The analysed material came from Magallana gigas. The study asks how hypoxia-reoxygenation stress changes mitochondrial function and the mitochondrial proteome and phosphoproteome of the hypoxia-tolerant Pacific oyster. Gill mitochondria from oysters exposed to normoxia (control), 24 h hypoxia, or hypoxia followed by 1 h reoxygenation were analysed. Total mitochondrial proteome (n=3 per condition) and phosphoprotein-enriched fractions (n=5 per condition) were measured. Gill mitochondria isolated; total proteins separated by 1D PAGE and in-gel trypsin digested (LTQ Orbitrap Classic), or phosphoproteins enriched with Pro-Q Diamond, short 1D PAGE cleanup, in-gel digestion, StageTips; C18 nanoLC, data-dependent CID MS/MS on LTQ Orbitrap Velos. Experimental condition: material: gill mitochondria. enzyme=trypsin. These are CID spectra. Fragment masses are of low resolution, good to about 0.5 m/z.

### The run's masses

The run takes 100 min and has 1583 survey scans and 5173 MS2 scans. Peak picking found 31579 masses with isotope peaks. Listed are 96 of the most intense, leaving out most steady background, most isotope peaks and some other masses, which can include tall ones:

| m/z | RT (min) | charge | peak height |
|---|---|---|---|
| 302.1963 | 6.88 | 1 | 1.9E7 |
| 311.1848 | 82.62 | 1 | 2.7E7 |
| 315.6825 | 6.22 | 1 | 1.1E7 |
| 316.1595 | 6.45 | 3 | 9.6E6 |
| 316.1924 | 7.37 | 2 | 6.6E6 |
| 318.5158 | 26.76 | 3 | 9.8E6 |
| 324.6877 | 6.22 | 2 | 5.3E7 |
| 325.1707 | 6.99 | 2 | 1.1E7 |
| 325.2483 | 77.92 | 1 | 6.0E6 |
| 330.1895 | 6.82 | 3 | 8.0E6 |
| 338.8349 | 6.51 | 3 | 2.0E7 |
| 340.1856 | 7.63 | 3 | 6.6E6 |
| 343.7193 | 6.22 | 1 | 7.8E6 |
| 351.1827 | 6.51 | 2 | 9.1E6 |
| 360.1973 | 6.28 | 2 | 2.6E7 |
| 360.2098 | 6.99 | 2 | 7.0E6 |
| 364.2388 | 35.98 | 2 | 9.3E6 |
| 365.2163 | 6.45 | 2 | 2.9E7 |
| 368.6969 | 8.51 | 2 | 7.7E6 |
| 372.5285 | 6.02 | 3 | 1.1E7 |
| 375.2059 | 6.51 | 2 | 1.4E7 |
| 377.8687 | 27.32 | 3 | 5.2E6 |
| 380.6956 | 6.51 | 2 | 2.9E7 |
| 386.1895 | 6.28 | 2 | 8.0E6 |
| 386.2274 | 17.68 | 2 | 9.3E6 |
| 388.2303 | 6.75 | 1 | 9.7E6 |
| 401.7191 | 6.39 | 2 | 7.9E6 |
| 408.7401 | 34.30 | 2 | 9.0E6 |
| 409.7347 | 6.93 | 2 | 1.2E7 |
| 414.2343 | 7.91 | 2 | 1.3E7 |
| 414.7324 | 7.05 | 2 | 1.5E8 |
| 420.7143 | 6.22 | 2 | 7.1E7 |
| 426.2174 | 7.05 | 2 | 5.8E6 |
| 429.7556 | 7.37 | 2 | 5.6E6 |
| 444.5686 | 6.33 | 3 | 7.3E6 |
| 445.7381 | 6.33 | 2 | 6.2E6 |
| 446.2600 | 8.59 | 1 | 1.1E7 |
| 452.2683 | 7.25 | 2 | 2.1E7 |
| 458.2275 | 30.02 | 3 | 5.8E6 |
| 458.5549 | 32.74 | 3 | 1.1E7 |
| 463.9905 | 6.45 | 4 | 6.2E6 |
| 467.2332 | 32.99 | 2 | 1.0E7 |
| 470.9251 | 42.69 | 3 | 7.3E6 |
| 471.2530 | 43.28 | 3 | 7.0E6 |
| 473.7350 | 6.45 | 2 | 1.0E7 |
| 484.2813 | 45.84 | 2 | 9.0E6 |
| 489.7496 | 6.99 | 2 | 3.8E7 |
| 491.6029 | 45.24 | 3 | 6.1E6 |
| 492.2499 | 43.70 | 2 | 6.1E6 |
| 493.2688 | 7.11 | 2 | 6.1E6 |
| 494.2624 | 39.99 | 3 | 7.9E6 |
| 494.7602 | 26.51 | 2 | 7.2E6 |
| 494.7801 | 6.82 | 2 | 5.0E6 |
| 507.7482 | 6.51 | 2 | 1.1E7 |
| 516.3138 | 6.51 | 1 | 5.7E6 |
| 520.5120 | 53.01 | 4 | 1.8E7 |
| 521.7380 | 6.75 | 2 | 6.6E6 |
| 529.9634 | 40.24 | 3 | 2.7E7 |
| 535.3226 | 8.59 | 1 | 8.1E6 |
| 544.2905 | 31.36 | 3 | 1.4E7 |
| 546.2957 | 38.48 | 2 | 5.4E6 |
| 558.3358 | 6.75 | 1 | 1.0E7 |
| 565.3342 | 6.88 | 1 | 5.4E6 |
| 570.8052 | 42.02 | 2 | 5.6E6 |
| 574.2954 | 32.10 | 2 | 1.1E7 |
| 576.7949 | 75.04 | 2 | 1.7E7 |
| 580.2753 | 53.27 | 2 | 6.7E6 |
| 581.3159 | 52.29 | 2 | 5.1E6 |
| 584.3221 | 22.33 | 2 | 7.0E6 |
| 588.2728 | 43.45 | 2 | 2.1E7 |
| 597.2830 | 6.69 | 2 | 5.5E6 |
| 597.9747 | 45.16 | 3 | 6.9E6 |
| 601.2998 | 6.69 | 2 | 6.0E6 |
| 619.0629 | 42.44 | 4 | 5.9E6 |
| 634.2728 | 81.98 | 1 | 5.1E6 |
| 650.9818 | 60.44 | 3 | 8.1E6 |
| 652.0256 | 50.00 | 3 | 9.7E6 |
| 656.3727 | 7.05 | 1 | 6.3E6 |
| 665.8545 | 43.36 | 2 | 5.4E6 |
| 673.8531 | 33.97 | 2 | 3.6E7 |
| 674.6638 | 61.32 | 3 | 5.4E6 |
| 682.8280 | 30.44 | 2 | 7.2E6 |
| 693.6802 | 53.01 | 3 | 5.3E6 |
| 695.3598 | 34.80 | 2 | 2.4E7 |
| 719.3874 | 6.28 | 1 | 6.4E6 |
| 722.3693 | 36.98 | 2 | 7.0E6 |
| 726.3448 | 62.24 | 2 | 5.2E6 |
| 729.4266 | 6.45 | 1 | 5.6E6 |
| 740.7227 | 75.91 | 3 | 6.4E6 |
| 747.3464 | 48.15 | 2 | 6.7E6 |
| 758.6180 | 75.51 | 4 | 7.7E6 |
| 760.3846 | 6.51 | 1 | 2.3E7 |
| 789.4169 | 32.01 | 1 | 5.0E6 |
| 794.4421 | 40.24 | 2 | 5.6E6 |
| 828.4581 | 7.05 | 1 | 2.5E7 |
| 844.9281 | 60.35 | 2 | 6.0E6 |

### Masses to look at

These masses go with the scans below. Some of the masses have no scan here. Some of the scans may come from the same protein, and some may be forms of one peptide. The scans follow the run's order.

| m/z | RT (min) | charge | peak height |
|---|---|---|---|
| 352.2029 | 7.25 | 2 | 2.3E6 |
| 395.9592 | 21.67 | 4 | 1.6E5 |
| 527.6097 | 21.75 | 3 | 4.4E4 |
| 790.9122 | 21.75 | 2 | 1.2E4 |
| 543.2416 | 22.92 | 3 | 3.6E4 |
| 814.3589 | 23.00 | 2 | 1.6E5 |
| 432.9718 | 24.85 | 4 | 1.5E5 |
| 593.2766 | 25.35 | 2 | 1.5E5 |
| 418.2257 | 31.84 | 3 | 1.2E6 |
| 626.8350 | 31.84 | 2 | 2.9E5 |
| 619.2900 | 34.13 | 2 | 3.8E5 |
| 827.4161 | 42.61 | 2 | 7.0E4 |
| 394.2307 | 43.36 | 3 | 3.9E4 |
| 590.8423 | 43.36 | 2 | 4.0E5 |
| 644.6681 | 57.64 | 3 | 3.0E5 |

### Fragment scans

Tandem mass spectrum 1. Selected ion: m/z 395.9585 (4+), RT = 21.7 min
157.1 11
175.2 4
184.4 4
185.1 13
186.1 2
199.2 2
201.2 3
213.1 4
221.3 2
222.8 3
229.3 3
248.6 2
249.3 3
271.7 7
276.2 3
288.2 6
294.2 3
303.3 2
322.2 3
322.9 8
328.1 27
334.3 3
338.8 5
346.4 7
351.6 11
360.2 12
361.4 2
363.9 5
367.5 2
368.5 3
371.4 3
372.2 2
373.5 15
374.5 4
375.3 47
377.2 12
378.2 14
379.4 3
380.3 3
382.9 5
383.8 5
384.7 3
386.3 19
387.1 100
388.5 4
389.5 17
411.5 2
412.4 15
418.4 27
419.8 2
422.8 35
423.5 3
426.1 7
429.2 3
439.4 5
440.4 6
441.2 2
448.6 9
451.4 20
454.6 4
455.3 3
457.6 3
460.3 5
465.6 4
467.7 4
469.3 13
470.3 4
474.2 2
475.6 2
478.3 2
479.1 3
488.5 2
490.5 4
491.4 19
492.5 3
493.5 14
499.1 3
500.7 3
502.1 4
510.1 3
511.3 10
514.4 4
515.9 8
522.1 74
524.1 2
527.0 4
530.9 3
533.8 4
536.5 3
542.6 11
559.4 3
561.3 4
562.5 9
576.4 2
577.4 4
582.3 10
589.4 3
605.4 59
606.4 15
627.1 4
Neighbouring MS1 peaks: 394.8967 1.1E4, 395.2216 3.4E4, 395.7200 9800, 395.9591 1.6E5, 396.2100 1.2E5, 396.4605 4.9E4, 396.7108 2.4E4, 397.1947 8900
Assigned peaks: 175.2 is y1 +R | 288.2 is y2 +I | 387.1 is y6 2+ | 422.8 is y7 2+ +A | 491.4 is y8 2+ +H | 328.1 is y8 3+ | 562.5 is y10 2+ +AA | 375.3 is y10 3+ | 418.4 is y11 3+ +E | 451.4 is y12 3+ +V | 469.3 is b9 2+ | 157.1 is y1-H2O | 511.3 is b5-H2O | 582.3 is b6-H2O | 360.2 is b7-H2O 2+
ID: QTVEAAHAEAERIR
Estimated probability: 0.99
From: Flotillin-2 (CGI_10024320, K1QGA2, Magallana gigas)

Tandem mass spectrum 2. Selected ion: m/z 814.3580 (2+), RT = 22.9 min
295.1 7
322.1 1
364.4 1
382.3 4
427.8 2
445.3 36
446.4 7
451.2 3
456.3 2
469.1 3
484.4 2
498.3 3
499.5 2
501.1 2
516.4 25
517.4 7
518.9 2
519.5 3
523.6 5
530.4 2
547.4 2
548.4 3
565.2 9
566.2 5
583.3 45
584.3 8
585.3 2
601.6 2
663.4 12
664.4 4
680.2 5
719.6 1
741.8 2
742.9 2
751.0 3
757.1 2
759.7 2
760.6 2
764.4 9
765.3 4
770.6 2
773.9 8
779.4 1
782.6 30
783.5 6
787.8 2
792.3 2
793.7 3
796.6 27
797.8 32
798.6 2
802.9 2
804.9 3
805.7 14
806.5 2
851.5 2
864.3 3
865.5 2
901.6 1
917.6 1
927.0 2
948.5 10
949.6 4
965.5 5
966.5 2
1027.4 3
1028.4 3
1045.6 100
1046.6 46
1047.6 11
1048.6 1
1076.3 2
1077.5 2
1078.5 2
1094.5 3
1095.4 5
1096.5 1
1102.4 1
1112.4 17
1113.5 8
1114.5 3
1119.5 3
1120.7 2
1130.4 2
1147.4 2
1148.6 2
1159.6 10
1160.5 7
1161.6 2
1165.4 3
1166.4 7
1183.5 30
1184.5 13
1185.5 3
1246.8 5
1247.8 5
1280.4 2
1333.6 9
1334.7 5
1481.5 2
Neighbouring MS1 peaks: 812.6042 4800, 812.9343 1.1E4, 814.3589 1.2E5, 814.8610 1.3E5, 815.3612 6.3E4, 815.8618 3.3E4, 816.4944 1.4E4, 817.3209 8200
Assigned peaks: 445.3 is y4 | 516.4 is y5 +A | 663.4 is y6 +F | 764.4 is y7 +T | 948.5 is y9 +PS | 1045.6 is y10 +P | 1159.6 is y11 +N | 1246.8 is y12 +S | 1333.6 is y13 +S | 295.1 is b2 +M[+15.9949]M[+15.9949] | 382.3 is b3 +S | 469.1 is b4 +S | 583.3 is b5 +N | 680.2 is b6 +P | 864.3 is b8 +PS | 965.5 is b9 +T | 1112.4 is b10 +F | 1183.5 is b11 +A | 1481.5 is b14 +PNS | 498.3 is y5-H2O | 451.2 is b4-H2O | 565.2 is b5-H2O | 1094.5 is b10-H2O | 1095.4 is b10-NH3 | 1166.4 is b11-NH3 | 805.7 is precursor-H2O 2+ | 446.4 is y4 iso1 | 517.4 is y5 iso1 | 584.3 is b5 iso1 | 664.4 is y6 iso1 | 765.3 is y7 iso1 | 865.5 is b8 iso1 | 949.6 is y9 iso1 | 966.5 is b9 iso1 | 1046.6 is y10 iso1 | 1096.5 is b10-NH3 iso1 | 1113.5 is b10 iso1 | 1160.5 is y11 iso1 | 1184.5 is b11 iso1 | 1334.7 is y13 iso1
ID: M[+15.9949]M[+15.9949]SSNPPSTFAPNSK
Estimated probability: 0.99
From: Receptor ligand binding region domain-containing protein (A0A8W8KBL8, Magallana gigas)

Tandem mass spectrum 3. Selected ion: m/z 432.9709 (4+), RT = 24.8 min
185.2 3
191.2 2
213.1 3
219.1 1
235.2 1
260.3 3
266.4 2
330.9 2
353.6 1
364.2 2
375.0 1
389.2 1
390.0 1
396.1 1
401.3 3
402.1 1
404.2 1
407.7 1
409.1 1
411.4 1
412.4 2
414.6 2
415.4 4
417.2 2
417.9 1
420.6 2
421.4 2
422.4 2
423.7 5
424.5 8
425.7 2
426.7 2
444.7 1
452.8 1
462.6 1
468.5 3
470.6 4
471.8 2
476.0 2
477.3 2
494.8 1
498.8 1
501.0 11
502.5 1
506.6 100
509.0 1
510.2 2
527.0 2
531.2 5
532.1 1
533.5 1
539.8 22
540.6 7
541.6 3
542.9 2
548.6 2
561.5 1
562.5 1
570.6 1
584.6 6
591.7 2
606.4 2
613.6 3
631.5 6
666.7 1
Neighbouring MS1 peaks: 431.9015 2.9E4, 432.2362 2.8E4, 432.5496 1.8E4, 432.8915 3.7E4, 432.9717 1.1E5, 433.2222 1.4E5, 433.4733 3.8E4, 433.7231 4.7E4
Assigned peaks: 531.2 is y4 | 423.7 is y7 2+ +ADE | 506.6 is y13 3+ | 539.8 is y14 3+ +V | 213.1 is b2 +LV | 185.2 is a2 | 532.1 is y4 iso1
ID: LVNANHYAADEVREK
Estimated probability: 0.95
From: Spectrin alpha chain (CGI_10025721, K1R401, Magallana gigas)

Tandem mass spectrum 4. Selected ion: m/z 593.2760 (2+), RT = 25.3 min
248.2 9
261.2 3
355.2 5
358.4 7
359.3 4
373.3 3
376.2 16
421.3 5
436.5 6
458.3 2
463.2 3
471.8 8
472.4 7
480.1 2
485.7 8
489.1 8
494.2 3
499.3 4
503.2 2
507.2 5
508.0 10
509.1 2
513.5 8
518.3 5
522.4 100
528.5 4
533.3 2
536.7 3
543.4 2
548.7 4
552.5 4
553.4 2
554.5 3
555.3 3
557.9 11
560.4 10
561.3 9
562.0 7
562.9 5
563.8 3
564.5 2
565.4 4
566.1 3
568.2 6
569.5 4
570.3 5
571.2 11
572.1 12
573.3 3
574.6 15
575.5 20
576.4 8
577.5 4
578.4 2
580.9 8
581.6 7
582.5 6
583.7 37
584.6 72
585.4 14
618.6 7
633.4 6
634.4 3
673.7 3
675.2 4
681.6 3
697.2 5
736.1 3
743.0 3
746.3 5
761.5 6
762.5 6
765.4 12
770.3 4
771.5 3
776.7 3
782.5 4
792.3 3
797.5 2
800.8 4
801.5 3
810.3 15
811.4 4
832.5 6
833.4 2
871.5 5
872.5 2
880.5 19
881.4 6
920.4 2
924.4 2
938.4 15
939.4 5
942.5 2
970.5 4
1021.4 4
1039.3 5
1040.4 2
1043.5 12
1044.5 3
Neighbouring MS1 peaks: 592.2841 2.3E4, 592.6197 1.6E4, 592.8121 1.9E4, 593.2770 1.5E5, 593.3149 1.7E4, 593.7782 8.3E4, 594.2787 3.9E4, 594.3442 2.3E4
Assigned peaks: 248.2 is y2 +TK | 376.2 is y3 +Q | 765.4 is y6 +M[+15.9949]EI | 880.5 is y7 +D | 1043.5 is y8 +Y | 522.4 is y8 2+ | 557.9 is y9 2+ +A | 568.2 is b5 | 697.2 is b6 +E | 810.3 is b7 +I | 938.4 is b8 +Q | 792.3 is b7-H2O | 920.4 is b8-H2O | 1021.4 is b9-H2O | 584.6 is precursor-H2O 2+ | 811.4 is b7 iso1 | 881.4 is y7 iso1 | 939.4 is b8 iso1 | 1044.5 is y8 iso1
ID: AAYDM[+15.9949]EIQTK
Estimated probability: 0.99
From: Band 7 domain-containing protein (A0A8W8L6N7, Magallana gigas)

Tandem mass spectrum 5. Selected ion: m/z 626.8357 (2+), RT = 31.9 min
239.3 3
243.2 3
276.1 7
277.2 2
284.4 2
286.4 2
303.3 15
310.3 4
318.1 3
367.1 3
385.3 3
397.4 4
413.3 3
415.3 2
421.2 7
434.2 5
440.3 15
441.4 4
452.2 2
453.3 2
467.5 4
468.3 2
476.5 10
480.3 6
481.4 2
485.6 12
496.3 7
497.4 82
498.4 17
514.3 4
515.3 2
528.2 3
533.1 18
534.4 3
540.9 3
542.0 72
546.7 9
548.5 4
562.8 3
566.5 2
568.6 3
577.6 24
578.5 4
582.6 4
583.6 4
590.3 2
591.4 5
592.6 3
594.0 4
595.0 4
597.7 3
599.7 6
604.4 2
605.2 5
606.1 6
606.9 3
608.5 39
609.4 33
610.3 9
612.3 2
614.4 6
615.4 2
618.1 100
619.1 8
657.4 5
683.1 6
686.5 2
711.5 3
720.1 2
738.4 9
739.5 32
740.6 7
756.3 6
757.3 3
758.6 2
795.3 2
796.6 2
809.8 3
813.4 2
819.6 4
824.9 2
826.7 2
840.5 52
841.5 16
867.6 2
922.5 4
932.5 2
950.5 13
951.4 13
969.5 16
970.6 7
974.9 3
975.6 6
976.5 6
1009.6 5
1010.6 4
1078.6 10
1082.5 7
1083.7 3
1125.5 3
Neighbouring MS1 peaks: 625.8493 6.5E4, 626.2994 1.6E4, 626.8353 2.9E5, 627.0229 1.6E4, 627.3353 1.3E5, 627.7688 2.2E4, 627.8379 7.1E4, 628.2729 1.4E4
Assigned peaks: 303.3 is y2 +QR | 440.3 is y3 +H | 497.4 is y4 +G | 739.5 is y6 +LE | 840.5 is y7 +T | 969.5 is y8 +E | 485.6 is y8 2+ | 1082.5 is y9 +L | 542.0 is y9 2+ | 577.6 is y10 2+ +A | 284.4 is b3 +VAL | 413.3 is b4 +E | 514.3 is b5 +T | 950.5 is b9 | 1078.6 is b10 +Q | 480.3 is y4-NH3 | 476.5 is y8-H2O 2+ | 533.1 is y9-H2O 2+ | 496.3 is b5-H2O | 738.4 is b7-H2O | 932.5 is b9-H2O | 385.3 is a4 | 618.1 is precursor-H2O 2+ | 441.4 is y3 iso1 | 481.4 is y4-NH3 iso1 | 498.4 is y4 iso1 | 740.6 is y6 iso1 | 841.5 is y7 iso1 | 970.6 is y8 iso1 | 1083.7 is y9 iso1
ID: VALETLEGHQR
Estimated probability: 0.99
From: Band 7 domain-containing protein (A0A8W8L6N7, Magallana gigas)

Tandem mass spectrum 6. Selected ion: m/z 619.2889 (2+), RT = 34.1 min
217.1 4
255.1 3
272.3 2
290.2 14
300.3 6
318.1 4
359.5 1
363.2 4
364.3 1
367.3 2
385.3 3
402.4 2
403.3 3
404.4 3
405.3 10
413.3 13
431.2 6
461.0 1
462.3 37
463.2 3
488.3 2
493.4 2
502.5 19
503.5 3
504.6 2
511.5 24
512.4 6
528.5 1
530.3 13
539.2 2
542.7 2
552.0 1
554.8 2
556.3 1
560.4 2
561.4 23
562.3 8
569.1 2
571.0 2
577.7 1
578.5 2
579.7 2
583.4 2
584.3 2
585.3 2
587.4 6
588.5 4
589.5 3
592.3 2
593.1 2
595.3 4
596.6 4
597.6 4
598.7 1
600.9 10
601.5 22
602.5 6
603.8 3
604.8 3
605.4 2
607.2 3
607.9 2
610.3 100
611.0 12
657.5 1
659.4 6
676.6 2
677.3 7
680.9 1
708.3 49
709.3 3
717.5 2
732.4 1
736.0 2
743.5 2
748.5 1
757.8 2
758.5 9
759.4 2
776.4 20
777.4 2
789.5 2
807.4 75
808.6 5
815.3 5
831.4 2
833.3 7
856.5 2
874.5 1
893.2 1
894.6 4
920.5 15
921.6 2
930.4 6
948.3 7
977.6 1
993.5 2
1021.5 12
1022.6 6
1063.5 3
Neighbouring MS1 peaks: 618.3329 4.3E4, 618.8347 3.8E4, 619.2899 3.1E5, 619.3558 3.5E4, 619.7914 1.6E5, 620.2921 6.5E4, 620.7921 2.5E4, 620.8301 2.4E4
Assigned peaks: 405.3 is y3 +DDR | 462.3 is y4 +G | 561.4 is y5 +V | 708.3 is y6 +M[+15.9949] | 807.4 is y7 +V | 920.5 is y8 +I | 1021.5 is y9 +T | 511.5 is y9 2+ | 217.1 is b2 +TD | 318.1 is b3 +T | 431.2 is b4 +I | 530.3 is b5 +V | 677.3 is b6 +M[+15.9949] | 776.4 is b7 +V | 948.3 is b9 +GD | 1063.5 is b10 +D | 789.5 is y7-H2O | 502.5 is y9-H2O 2+ | 300.3 is b3-H2O | 413.3 is b4-H2O | 659.4 is b6-H2O | 758.5 is b7-H2O | 815.3 is b8-H2O | 930.4 is b9-H2O | 403.3 is a4 | 290.2 is y2 or a3 | 610.3 is precursor-H2O 2+ | 463.2 is y4 iso1 | 562.3 is y5 iso1 | 709.3 is y6 iso1 | 759.4 is b7-H2O iso1 | 777.4 is b7 iso1 | 808.6 is y7 iso1 | 921.6 is y8 iso1 | 1022.6 is y9 iso1
ID: TDTIVM[+15.9949]VGDDR
Estimated probability: 0.99
From: Flotillin-2 (CGI_10024320, K1QGA2, Magallana gigas)

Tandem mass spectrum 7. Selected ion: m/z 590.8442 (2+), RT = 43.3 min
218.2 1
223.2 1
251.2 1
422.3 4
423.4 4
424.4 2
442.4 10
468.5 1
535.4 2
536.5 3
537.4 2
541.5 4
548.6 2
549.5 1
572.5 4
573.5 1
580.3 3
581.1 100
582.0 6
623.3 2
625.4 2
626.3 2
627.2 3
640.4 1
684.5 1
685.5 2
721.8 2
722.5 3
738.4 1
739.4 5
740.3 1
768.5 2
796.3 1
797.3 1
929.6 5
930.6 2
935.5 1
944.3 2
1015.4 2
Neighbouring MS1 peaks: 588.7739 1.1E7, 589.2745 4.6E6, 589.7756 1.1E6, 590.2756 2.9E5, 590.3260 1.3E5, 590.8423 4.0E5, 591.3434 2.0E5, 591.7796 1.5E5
Assigned peaks: 442.4 is y4 | 739.4 is b7 | 722.5 is b7-NH3 | 740.3 is b7 iso1
ID: VNAQNIVPGIR
Estimated probability: 0.90
From: Receptor ligand binding region domain-containing protein (A0A8W8KBL8, Magallana gigas)

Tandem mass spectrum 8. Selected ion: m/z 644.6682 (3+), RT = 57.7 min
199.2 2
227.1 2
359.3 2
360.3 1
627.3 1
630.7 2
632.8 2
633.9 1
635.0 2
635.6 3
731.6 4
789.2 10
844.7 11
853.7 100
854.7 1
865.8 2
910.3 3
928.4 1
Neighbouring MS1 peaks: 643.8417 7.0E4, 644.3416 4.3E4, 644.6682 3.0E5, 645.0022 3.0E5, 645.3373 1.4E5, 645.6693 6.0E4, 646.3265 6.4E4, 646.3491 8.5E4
Assigned peaks: 630.7 is y11 2+ | 731.6 is y13 2+ +SD | 789.2 is y14 2+ +D | 853.7 is y15 2+ +E | 910.3 is y16 2+ +I | 227.1 is b2 +LI | 844.7 is y15-H2O 2+
ID: LIEDSDINTADITDRLK
Estimated probability: 0.90
From: Spectrin alpha chain (CGI_10025721, K1R401, Magallana gigas)

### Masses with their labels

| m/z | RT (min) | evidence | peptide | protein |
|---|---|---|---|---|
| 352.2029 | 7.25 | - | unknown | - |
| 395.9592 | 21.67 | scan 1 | QTVEAAHAEAERIR | Flotillin-2 (K1QGA2) |
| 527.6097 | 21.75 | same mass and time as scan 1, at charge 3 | QTVEAAHAEAERIR | Flotillin-2 (K1QGA2) |
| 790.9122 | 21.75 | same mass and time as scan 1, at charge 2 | QTVEAAHAEAERIR | Flotillin-2 (K1QGA2) |
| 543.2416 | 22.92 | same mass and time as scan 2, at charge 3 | M[+15.9949]M[+15.9949]SSNPPSTFAPNSK | Receptor ligand binding region domain-containing protein (A0A8W8KBL8) |
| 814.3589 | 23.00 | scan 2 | M[+15.9949]M[+15.9949]SSNPPSTFAPNSK | Receptor ligand binding region domain-containing protein (A0A8W8KBL8) |
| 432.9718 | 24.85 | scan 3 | LVNANHYAADEVREK | Spectrin alpha chain (K1R401) |
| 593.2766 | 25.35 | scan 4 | AAYDM[+15.9949]EIQTK | Band 7 domain-containing protein (A0A8W8L6N7) |
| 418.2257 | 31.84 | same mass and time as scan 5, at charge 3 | VALETLEGHQR | Band 7 domain-containing protein (A0A8W8L6N7) |
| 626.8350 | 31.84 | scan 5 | VALETLEGHQR | Band 7 domain-containing protein (A0A8W8L6N7) |
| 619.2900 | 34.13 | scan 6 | TDTIVM[+15.9949]VGDDR | Flotillin-2 (K1QGA2) |
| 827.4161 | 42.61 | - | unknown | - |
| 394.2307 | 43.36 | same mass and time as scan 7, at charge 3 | VNAQNIVPGIR | Receptor ligand binding region domain-containing protein (A0A8W8KBL8) |
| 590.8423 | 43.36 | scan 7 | VNAQNIVPGIR | Receptor ligand binding region domain-containing protein (A0A8W8KBL8) |
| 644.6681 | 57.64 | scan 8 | LIEDSDINTADITDRLK | Spectrin alpha chain (K1R401) |

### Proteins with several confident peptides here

- Scans 1 and 6: 2 peptides of Flotillin-2 (CGI_10024320, K1QGA2, Magallana gigas). These scans cover residues 335-348 and 406-416 of its 452 residues.
- Scans 2 and 7: 2 peptides of Receptor ligand binding region domain-containing protein (A0A8W8KBL8, Magallana gigas). These scans cover residues 81-91 and 290-304 of its 591 residues.
- Scans 3 and 8: 2 peptides of Spectrin alpha chain (CGI_10025721, K1R401, Magallana gigas). These scans cover residues 440-454 and 1839-1855 of its 2475 residues.
- Scans 4 and 5: 2 peptides of Band 7 domain-containing protein (A0A8W8L6N7, Magallana gigas). These scans cover residues 100-110 and 231-240 of its 436 residues.